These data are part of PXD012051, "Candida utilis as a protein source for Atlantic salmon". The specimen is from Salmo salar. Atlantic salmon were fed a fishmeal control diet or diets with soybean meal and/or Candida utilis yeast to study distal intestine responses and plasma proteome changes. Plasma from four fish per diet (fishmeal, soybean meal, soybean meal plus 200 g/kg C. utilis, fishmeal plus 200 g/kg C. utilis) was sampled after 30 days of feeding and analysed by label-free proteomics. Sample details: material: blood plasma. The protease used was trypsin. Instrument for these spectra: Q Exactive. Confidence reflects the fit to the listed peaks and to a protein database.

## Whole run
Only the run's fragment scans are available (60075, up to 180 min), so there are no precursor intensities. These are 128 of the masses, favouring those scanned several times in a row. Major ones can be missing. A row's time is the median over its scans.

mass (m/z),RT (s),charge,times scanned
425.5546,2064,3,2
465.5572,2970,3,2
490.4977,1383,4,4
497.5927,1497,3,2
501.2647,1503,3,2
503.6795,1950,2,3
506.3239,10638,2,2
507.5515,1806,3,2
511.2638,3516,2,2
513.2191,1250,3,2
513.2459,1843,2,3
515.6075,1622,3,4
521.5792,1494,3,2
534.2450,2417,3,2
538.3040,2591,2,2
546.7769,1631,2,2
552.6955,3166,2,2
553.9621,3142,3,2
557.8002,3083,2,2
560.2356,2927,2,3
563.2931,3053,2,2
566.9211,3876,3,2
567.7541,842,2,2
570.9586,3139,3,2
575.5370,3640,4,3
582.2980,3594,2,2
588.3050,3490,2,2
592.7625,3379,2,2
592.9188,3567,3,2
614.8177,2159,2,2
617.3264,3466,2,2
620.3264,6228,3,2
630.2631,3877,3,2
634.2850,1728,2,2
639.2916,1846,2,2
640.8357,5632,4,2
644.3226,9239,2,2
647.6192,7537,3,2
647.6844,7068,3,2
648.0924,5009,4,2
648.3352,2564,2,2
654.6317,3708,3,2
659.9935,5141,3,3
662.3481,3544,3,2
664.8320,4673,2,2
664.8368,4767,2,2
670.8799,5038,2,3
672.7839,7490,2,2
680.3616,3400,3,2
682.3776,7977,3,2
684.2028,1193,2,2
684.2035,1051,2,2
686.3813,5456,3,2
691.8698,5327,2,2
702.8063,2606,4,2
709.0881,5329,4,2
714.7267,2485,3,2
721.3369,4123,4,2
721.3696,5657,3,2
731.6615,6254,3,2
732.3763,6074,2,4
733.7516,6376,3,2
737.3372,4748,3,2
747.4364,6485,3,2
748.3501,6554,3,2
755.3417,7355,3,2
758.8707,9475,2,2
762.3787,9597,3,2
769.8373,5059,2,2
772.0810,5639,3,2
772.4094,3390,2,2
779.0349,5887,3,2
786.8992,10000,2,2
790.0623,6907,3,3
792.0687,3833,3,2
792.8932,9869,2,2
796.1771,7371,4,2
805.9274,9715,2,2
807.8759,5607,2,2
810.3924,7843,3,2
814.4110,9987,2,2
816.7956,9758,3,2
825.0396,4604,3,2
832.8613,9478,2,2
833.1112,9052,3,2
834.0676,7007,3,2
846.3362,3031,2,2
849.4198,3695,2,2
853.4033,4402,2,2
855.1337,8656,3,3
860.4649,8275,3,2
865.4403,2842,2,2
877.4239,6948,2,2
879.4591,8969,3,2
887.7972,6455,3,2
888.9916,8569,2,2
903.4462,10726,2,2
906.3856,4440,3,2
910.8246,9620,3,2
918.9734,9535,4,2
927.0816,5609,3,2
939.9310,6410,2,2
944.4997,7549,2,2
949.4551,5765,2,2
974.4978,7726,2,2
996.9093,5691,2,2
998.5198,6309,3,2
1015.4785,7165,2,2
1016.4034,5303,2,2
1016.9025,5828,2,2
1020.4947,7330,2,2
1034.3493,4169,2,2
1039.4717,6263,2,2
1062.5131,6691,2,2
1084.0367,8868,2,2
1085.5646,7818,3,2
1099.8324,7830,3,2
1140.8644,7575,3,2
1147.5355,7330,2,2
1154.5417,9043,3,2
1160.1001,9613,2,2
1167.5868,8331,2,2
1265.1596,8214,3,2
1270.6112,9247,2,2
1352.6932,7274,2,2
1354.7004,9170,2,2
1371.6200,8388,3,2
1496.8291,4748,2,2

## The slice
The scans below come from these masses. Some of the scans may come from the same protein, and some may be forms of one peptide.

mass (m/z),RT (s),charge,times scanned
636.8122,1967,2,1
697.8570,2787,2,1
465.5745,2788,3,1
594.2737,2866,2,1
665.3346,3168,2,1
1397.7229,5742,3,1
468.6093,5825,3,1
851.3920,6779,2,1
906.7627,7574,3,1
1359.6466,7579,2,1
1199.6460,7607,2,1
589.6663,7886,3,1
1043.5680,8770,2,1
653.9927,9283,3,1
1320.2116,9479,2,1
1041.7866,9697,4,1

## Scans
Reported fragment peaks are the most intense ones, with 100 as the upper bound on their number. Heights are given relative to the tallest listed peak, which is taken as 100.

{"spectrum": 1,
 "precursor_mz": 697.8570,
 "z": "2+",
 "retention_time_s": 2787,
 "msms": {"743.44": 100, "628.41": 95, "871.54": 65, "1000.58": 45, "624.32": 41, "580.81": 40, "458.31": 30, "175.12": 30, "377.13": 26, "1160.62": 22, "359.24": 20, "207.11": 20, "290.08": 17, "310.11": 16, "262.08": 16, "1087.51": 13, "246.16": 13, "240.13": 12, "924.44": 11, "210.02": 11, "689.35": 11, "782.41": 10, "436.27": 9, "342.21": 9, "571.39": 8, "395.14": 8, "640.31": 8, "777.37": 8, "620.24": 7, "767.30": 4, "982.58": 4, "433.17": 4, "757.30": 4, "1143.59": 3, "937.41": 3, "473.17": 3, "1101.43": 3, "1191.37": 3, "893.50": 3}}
Ions assigned: 175.12 [y1+], 207.11 [a2+], 246.16 [y2+], 262.08 [internal C[+57.0215]E-CO], 290.08 [internal C[+57.0215]E], 342.21 [y3-NH3+], 359.24 [y3+], 377.13 [b3-H2O+], 395.14 [b3+], 436.27 [y8++], 458.31 [y4+], 571.39 [y5+], 580.81 [y10++], 624.32 [y11++], 628.41 [y6+], 689.35 [p-NH3++], 743.44 [y7+], 767.30 [b6+], 871.54 [y8+], 937.41 [b8+], 982.58 [y9-H2O+], 1000.58 [y9+], 1143.59 [y10-NH3+], 1160.62 [y10+]
ID: FSC[+57.0215]EKDGIVLAR
Reliability: 0.99

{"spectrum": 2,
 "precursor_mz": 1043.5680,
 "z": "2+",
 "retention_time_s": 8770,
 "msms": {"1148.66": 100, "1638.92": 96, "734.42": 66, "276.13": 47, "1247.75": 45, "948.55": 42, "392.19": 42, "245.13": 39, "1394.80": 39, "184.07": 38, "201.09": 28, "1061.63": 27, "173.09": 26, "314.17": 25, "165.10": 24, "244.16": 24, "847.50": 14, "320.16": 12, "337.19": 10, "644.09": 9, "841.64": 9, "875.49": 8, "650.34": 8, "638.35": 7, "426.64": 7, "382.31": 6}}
Ions assigned: 173.09 [b2+], 245.13 [internal PF], 276.13 [internal FQ], 320.16 [b3+], 392.19 [internal PFF], 734.42 [y6+], 847.50 [y7+], 875.49 [y15-NH3++], 948.55 [y8+], 1061.63 [y9+], 1148.66 [y10+], 1247.75 [y11+], 1394.80 [y12+], 1638.92 [y14+]
ID: TAFQPFFVSLTLPYSVIR
Reliability: 0.99

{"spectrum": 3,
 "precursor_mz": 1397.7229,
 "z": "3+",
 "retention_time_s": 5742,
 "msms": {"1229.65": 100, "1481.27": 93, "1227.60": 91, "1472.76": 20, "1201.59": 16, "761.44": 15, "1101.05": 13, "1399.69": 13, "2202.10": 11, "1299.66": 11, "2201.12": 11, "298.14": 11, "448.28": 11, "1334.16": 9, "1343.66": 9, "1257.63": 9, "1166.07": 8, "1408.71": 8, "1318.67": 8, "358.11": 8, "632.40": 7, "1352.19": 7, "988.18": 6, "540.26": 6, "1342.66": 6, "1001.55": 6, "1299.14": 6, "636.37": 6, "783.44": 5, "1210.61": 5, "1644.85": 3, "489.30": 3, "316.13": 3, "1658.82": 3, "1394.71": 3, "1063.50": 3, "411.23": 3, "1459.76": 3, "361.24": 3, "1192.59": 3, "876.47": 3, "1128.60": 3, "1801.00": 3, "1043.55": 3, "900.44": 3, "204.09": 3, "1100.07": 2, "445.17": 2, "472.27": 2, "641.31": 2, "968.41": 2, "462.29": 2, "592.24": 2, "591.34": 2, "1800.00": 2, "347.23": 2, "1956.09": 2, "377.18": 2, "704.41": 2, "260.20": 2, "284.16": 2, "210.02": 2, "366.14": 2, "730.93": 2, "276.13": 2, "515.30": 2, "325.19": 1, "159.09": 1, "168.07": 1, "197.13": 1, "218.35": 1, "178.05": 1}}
Ions assigned: no ion series assigned
ID: no reliable match

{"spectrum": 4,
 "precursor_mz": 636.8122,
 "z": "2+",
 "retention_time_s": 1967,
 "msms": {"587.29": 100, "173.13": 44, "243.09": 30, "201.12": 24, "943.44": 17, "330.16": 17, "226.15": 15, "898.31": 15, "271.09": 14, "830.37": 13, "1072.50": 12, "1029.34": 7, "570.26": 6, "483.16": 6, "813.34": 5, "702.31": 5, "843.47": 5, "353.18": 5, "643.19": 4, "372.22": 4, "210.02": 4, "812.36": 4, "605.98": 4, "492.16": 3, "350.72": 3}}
Ions assigned: 173.13 [a2+], 201.12 [b2+], 330.16 [b3+], 570.26 [y5-NH3+], 587.29 [y5+], 702.31 [y6+], 812.36 [y7-H2O+], 813.34 [y7-NH3+], 830.37 [y7+], 1072.50 [y9+]
ID: TVELQDPNSNR
Reliability: 0.99

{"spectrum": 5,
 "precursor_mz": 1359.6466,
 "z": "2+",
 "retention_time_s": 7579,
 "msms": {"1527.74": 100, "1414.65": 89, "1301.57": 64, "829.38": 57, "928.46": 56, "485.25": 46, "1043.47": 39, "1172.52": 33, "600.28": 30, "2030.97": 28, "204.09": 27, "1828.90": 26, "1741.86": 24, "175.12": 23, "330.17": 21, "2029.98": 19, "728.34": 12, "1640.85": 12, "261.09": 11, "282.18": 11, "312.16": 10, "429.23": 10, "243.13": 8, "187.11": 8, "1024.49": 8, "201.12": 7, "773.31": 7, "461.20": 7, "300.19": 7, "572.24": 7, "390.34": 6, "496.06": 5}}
Ions assigned: 175.12 [y1+], 187.11 [b2+], 201.12 [internal SL], 243.13 [internal LE], 261.09 [internal EM], 282.18 [b3-H2O+], 300.19 [b3+], 312.16 [internal SLE-H2O], 330.17 [internal SLE], 429.23 [b4+], 485.25 [y3+], 600.28 [y4+], 728.34 [y5+], 829.38 [y6+], 928.46 [y7+], 1043.47 [y8+], 1172.52 [y9+], 1301.57 [y10+], 1414.65 [y11+], 1527.74 [y12+], 1741.86 [y14+], 1828.90 [y15+], 2029.98 [y18+], 2030.97 [y18+ M+1]
ID: VSLEMEGGSSTILLEEDVTQDFYR
Reliability: 0.99

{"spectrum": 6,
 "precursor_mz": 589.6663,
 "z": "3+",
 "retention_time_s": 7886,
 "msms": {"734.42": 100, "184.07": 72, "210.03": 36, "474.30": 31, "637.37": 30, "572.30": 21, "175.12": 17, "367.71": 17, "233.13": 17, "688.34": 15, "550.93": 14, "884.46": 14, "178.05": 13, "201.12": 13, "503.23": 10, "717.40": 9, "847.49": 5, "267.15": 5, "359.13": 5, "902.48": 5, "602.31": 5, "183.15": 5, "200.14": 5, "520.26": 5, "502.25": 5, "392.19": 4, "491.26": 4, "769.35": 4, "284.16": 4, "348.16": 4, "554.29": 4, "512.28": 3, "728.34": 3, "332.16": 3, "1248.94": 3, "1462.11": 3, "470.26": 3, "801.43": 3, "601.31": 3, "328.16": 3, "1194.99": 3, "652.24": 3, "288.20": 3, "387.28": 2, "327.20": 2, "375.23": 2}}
Ions assigned: 175.12 [y1+], 201.12 [internal SL], 288.20 [y2+], 348.16 [internal PYS], 367.71 [y6++], 387.28 [y3+], 392.19 [internal PFF], 474.30 [y4+], 491.26 [internal PFFV], 502.25 [b4-H2O+], 503.23 [b4-NH3+], 520.26 [b4+], 601.31 [b5-H2O+], 602.31 [b5-NH3+], 637.37 [y5+], 688.34 [b6-H2O+], 717.40 [y6-NH3+], 734.42 [y6+], 801.43 [b7-H2O+], 847.49 [y7+], 902.48 [b8-H2O+]
ID: QPFFVSLTLPYSVIR
Reliability: 0.99

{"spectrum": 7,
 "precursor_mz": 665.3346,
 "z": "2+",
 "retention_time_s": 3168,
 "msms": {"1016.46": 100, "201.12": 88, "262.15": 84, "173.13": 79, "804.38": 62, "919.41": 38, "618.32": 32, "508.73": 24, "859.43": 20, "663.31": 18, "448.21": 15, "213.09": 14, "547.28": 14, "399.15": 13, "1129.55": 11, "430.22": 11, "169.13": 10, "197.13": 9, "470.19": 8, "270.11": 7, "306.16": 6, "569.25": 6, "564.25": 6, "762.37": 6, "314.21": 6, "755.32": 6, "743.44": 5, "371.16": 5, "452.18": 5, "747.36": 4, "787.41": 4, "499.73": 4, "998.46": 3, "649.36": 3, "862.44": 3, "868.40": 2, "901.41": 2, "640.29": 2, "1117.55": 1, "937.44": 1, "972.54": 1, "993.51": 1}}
Ions assigned: 173.13 [a2+], 201.12 [b2+], 213.09 [internal PD], 262.15 [y2+], 270.11 [internal PDG], 314.21 [b3+], 399.15 [internal PDGE], 448.21 [y4+], 470.19 [internal PDGEA], 499.73 [y10-H2O++], 508.73 [y10++], 547.28 [y5+], 569.25 [internal PDGEAV], 618.32 [y6+], 747.36 [y7+], 804.38 [y8+], 919.41 [y9+], 998.46 [y10-H2O+], 1016.46 [y10+], 1129.55 [y11+]
ID: TVLPDGEAVADSR
Reliability: 0.99

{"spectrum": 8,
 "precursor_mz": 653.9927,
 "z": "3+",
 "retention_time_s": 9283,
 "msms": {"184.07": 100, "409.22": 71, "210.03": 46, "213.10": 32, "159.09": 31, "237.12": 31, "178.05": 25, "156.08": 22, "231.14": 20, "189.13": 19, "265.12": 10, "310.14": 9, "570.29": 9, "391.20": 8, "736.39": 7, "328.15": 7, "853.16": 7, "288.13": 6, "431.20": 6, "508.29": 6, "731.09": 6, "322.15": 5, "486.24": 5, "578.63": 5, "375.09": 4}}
Ions assigned: 156.08 [y1+], 159.09 [W immonium], 213.10 [y2+], 237.12 [a2+], 265.12 [b2+], 288.13 [internal TW], 310.14 [internal PET-H2O], 328.15 [internal PET], 409.22 [y4+], 508.29 [y5+], 736.39 [y7+]
ID: TYFPETWIWDLVPVGH
Reliability: 0.90

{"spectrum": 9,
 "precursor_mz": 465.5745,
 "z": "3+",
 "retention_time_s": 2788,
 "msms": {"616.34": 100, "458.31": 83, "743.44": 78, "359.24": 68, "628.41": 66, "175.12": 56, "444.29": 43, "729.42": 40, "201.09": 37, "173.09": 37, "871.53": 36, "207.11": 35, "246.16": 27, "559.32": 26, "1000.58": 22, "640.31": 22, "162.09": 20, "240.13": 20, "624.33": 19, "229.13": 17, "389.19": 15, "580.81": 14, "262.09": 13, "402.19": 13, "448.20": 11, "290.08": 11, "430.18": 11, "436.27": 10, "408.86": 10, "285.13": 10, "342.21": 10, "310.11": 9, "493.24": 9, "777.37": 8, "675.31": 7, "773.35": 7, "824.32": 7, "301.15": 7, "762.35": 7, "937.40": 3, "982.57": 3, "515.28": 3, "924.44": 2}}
Same neutral mass as scan 1, at another charge and at about the same time. Recurring here: that scan's y4+, y6+, y7+, y8+, y8++, y9+, y10++ and y11++.
Ions assigned: 175.12 [y1+], 207.11 [a2+], 229.13 [y2-NH3+], 246.16 [y2+], 262.09 [internal C[+57.0215]E-CO], 290.08 [internal C[+57.0215]E], 342.21 [y3-NH3+], 359.24 [y3+], 436.27 [y8++], 458.31 [y4+], 580.81 [y10++], 624.33 [y11++], 628.41 [y6+], 743.44 [y7+], 824.32 [b7+], 871.53 [y8+], 937.40 [b8+], 982.57 [y9-H2O+], 1000.58 [y9+]
ID: FSC[+57.0215]EKDGIVLAR
Reliability: 0.99

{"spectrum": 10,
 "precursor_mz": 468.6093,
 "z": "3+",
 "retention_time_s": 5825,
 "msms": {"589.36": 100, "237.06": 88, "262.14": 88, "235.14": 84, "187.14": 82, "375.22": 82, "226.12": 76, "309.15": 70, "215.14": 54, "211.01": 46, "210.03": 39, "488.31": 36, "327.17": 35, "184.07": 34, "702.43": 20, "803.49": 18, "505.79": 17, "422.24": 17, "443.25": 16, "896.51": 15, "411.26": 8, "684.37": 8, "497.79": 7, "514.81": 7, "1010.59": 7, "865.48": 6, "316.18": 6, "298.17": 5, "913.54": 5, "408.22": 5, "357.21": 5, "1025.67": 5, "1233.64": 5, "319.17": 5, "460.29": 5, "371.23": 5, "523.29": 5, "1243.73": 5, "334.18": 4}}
Ions assigned: 187.14 [internal TI-CO], 215.14 [internal TI], 226.12 [internal PQ], 235.14 [a2+], 262.14 [y2+], 298.17 [internal TIT-H2O], 309.15 [internal PQT-H2O], 316.18 [internal TIT], 327.17 [internal PQT], 357.21 [y3-H2O+], 375.22 [y3+], 443.25 [internal TILD], 488.31 [y4+], 505.79 [y9-H2O++], 514.81 [y9++], 589.36 [y5+], 684.37 [b6-H2O+], 803.49 [y7+], 913.54 [y8-H2O+], 1010.59 [y9-H2O+]
ID: VYLPQTITILDK
Reliability: 0.99

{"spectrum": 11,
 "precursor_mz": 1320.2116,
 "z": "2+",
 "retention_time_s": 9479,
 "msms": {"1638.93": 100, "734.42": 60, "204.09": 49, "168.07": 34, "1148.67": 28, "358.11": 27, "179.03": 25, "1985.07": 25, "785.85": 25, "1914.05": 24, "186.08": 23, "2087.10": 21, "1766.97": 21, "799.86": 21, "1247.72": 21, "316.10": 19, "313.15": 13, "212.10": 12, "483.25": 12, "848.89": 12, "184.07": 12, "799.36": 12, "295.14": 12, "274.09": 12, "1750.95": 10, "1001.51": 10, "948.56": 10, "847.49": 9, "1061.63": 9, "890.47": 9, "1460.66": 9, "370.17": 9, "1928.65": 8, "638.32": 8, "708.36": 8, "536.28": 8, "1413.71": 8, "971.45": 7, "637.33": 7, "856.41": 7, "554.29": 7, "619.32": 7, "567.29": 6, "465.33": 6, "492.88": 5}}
Against scan 2, the neutral mass is about 553.29 Da heavier. The peaks in common include that scan's y6+, y7+, y8+, y9+, y10+, y11+ and y14+.
Ions assigned: 212.10 [internal PN], 295.14 [internal PNT-H2O], 313.15 [internal PNT], 370.17 [internal PNTG], 483.25 [internal PNTGL], 536.28 [b6-H2O+], 554.29 [b6+], 637.33 [b7-H2O+], 638.32 [b7-NH3+], 708.36 [b8-H2O+], 734.42 [y6+], 847.49 [y7+], 856.41 [b9-NH3+], 948.56 [y8+], 1001.51 [b10+], 1061.63 [y9+], 1148.67 [y10+], 1247.72 [y11+], 1638.93 [y14+], 1766.97 [y15+], 1914.05 [y16+], 1985.07 [y17+]
ID: APNTGLTAFQPFFVSLTLPYSVIR
Reliability: 0.90

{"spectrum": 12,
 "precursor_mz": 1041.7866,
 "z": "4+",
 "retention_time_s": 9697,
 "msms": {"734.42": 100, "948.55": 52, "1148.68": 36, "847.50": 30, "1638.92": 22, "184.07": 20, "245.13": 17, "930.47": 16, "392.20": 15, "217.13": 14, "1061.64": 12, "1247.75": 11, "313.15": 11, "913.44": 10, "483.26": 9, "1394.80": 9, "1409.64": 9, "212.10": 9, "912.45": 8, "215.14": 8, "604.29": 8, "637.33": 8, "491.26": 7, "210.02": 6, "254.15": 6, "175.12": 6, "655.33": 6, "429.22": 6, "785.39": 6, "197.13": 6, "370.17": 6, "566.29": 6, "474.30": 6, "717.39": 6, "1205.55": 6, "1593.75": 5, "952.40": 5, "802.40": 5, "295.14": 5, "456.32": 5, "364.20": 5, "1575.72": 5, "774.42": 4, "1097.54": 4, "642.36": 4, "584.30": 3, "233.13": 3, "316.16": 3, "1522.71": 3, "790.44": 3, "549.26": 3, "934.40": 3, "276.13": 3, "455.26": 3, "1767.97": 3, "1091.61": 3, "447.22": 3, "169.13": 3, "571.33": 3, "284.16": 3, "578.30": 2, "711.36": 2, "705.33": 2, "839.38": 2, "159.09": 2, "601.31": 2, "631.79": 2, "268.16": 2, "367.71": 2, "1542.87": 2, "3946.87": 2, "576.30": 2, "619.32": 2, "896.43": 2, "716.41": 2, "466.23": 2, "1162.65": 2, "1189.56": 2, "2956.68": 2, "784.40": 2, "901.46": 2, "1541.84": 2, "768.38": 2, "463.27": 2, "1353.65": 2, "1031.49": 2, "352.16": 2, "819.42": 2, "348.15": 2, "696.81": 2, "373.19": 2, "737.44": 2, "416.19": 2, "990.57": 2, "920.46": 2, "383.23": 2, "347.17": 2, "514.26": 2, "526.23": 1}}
Ions assigned: 159.09 [W immonium], 169.13 [internal PV-CO], 175.12 [y1+], 197.13 [internal PV], 212.10 [internal PN], 215.14 [internal LT], 217.13 [internal PF-CO], 245.13 [internal PF], 254.15 [internal PVG], 276.13 [internal GAF], 284.16 [internal SPV], 295.14 [internal PNT-H2O], 313.15 [internal PNT], 347.17 [internal AGAF], 348.15 [internal AFQ[+0.9840]], 367.71 [y6++], 370.17 [internal PNTG], 392.20 [internal PFF], 447.22 [internal PYSV], 474.30 [y4+], 483.26 [internal PNTGL], 491.26 [internal PFFV], 571.33 [internal PVGFGL], 576.30 [a6+], 578.30 [internal PFFVS], 584.30 [internal PNTGLT], 604.29 [b6+], 716.41 [y6-H2O+], 717.39 [y6-NH3+], 734.42 [y6+], 847.50 [y7+], 934.40 [b9-H2O+], 948.55 [y8+], 952.40 [b9+], 1061.64 [y9+], 1091.61 [y19-H2O++], 1148.68 [y10+], 1205.55 [b12+], 1247.75 [y11+], 1394.80 [y12+], 1409.64 [b14+], 1522.71 [b15+], 1575.72 [b16-H2O+], 1593.75 [b16+], 1638.92 [y14+], 1767.97 [y15+]
ID: WAAGAFC[+57.0215]TSPVGFGLAPNTGLTAFQ[+0.9840]PFFVSLTLPYSVIR as its M+2 isotope
Reliability: 0.50
Not ruled out: WAAGAFC[+57.0215]TSPVGFGLAPN[+0.9840]TGLTAFQPFFVSLTLPYSVIR as its M+2 isotope [0.20]; WAAGAFC[+57.0215]TSPVGFGLAPNTGLTAFQPFFVSLTLPYSVIR as its M+3 isotope [0.15]

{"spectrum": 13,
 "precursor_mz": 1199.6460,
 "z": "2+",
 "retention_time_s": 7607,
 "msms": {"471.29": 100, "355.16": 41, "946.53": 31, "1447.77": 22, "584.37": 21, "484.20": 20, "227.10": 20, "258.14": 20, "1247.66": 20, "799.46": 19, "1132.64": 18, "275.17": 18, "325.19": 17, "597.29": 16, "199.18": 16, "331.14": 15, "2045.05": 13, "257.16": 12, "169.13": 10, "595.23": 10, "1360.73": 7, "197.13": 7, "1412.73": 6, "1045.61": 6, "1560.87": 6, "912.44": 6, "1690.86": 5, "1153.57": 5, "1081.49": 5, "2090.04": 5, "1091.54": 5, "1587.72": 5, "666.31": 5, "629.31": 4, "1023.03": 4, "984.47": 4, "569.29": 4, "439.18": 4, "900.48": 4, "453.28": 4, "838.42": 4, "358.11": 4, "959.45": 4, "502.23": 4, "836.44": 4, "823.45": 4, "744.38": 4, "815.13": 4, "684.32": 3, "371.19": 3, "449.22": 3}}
Ions assigned: 169.13 [internal PV-CO], 197.13 [internal PV], 199.18 [a2+], 227.10 [internal PE], 257.16 [y2-H2O+], 258.14 [y2-NH3+], 275.17 [y2+], 325.19 [internal PVQ], 355.16 [internal QPE], 371.19 [internal QEL], 453.28 [y4-H2O+], 471.29 [y4+], 584.37 [y5+], 597.29 [internal PEQEL], 684.32 [internal PEQELS], 799.46 [y7+], 836.44 [y15-H2O++], 838.42 [b7+], 900.48 [y16-H2O++], 946.53 [y8+], 1045.61 [y9+], 1132.64 [y10+], 1247.66 [y11+], 1360.73 [y12+], 1447.77 [y13+], 1560.87 [y14+]
ID: LLQPEQELSLDSVFSQLPVQK
Reliability: 0.99

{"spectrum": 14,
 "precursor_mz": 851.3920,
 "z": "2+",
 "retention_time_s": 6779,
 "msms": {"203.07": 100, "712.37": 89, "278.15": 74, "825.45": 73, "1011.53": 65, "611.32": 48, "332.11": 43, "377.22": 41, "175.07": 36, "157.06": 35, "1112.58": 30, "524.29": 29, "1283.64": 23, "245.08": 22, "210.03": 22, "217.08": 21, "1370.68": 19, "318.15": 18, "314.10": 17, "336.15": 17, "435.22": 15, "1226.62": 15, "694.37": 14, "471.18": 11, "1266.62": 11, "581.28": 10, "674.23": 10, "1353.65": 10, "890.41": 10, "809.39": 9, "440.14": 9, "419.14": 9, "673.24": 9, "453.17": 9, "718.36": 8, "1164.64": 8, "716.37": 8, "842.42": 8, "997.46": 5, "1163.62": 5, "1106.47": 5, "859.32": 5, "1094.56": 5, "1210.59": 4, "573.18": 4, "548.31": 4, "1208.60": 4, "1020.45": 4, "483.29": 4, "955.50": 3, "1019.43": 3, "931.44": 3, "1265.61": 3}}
Ions assigned: 175.07 [a2+], 203.07 [b2+], 217.08 [internal ES], 245.08 [internal DE], 278.15 [y2+], 314.10 [b3-H2O+], 318.15 [internal TSF-H2O], 332.11 [b3+], 336.15 [internal TSF], 377.22 [y3+], 419.14 [b4+], 435.22 [internal TSFV], 524.29 [y4+], 573.18 [b6-NH3+], 611.32 [y5+], 673.24 [b7-H2O+], 674.23 [b7-NH3+], 712.37 [y6+], 825.45 [y7+], 859.32 [b8-H2O+], 1011.53 [y8+], 1112.58 [y9+], 1208.60 [y10-H2O+], 1226.62 [y10+], 1266.62 [y11-NH3+], 1283.64 [y11+], 1353.65 [y12-NH3+], 1370.68 [y12+]
ID: SDESGNTWLTSFVMK
Reliability: 0.99

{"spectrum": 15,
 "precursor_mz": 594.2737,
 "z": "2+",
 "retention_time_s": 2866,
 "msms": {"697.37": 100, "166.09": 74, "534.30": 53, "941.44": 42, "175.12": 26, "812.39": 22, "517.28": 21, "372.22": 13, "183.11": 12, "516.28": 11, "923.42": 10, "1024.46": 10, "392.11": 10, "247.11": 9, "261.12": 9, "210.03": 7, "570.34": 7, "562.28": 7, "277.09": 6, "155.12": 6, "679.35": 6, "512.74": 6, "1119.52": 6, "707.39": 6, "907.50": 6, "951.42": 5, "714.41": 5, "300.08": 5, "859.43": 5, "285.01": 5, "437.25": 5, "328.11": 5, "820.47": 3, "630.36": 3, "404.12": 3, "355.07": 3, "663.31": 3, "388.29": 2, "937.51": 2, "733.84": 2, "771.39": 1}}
Ions assigned: 175.12 [y1+], 183.11 [b2-CH4SO+], 247.11 [b2+], 261.12 [internal YP], 277.09 [internal M[+15.9949]E], 392.11 [internal M[+15.9949]ED], 437.25 [y3+], 517.28 [y4-NH3+], 534.30 [y4+], 562.28 [p-CH4SO++], 697.37 [y5+], 812.39 [y6+], 923.42 [y7-H2O+], 941.44 [y7+]
ID: VM[+15.9949]EDYPYVR
Reliability: 0.99

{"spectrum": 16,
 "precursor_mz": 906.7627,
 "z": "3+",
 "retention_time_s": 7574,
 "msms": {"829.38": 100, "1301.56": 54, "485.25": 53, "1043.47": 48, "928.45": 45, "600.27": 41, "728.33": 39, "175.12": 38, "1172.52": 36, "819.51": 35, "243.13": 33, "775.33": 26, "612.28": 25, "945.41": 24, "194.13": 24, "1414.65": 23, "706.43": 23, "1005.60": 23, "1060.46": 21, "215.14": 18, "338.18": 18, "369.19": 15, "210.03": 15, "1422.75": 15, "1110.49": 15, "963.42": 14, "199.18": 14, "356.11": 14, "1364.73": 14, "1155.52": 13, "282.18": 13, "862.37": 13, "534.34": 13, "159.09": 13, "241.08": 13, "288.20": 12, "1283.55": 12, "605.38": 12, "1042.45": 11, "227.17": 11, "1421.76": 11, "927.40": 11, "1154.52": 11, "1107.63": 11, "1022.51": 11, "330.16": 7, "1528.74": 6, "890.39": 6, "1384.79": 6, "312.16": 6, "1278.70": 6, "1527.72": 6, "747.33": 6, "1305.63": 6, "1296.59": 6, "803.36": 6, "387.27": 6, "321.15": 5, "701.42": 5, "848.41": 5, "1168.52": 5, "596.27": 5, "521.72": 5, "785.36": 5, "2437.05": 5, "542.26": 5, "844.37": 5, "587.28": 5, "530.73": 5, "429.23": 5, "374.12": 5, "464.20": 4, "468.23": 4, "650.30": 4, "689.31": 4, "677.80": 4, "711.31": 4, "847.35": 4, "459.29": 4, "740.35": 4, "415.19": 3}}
The same neutral mass as scan 5, at another charge and at about the same time. Shared peaks include scan 5's y5+, y6+, y7+, y8+, y9+, y10+, y11+ and y12+.
Ions assigned: 175.12 [y1+], 199.18 [internal IL-CO], 215.14 [internal TI], 227.17 [internal IL], 243.13 [internal LE], 282.18 [b3-H2O+], 312.16 [internal SLE-H2O], 321.15 [y2-NH3+], 330.16 [internal SLE], 338.18 [y2+], 356.11 [internal EED-H2O], 374.12 [internal EED], 429.23 [b4+], 485.25 [y3+], 542.26 [b5-H2O+], 600.27 [y4+], 689.31 [b6+], 711.31 [y5-NH3+], 728.33 [y5+], 803.36 [b8+], 829.38 [y6+], 890.39 [b9+], 928.45 [y7+], 1043.47 [y8+], 1060.46 [b11-H2O+], 1154.52 [y9-H2O+], 1155.52 [y9-H2O+ M+1], 1172.52 [y9+], 1283.55 [y10-H2O+], 1301.56 [y10+], 1414.65 [y11+], 1527.72 [y12+], 1528.74 [b15-H2O+]
ID: VSLEMEGGSSTILLEEDVTQDFYR
Reliability: 0.99

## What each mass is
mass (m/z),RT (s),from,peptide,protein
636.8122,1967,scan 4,TVELQDPNSNR,Alpha-2-macroglobulin isoform X1 (A0ABM3FAX4)
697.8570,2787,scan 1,FSC[+57.0215]EKDGIVLAR,Alpha-2-macroglobulin isoform X1 (A0ABM3FAX4)
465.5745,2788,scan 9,FSC[+57.0215]EKDGIVLAR,Alpha-2-macroglobulin isoform X1 (A0ABM3FAX4)
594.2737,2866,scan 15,VM[+15.9949]EDYPYVR,Alpha-2-macroglobulin isoform X1 (A0ABM3FAX4)
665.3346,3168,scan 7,TVLPDGEAVADSR,Alpha-2-macroglobulin isoform X1 (A0ABM3FAX4)
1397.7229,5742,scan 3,unlabelled,-
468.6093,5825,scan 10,VYLPQTITILDK,Alpha-2-macroglobulin isoform X1 (A0ABM3FAX4)
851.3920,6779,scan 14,SDESGNTWLTSFVMK,a variant or close relative of Alpha-2-macroglobulin isoform X1 (A0ABM3FAX4)
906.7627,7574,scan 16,VSLEMEGGSSTILLEEDVTQDFYR,Alpha-2-macroglobulin isoform X1 (A0ABM3FAX4)
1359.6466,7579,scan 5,VSLEMEGGSSTILLEEDVTQDFYR,Alpha-2-macroglobulin isoform X1 (A0ABM3FAX4)
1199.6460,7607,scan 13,LLQPEQELSLDSVFSQLPVQK,Alpha-2-macroglobulin isoform X1 (A0ABM3FAX4)
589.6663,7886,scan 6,QPFFVSLTLPYSVIR,Alpha-2-macroglobulin isoform X1 (A0ABM3FAX4)
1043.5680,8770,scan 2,TAFQPFFVSLTLPYSVIR,Alpha-2-macroglobulin isoform X1 (A0ABM3FAX4)
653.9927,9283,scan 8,TYFPETWIWDLVPVGH,Alpha-2-macroglobulin isoform X1 (A0ABM3FAX4)
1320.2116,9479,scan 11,APNTGLTAFQPFFVSLTLPYSVIR,Alpha-2-macroglobulin isoform X1 (A0ABM3FAX4)
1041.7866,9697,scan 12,WAAGAFC[+57.0215]TSPVGFGLAPNTGLTAFQ[+0.9840]PFFVSLTLPYSVIR as its M+2 isotope (uncertain),Alpha-2-macroglobulin isoform X1 (A0ABM3FAX4)

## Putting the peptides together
- Scans 1, 2, 4, 5, 6, 7, 8, 9, 10, 11, 12, 13, 14, 15 and 16: 13 peptides of Alpha-2-macroglobulin isoform X1 (LOC106612540, A0ABM3FAX4) or of its close relatives.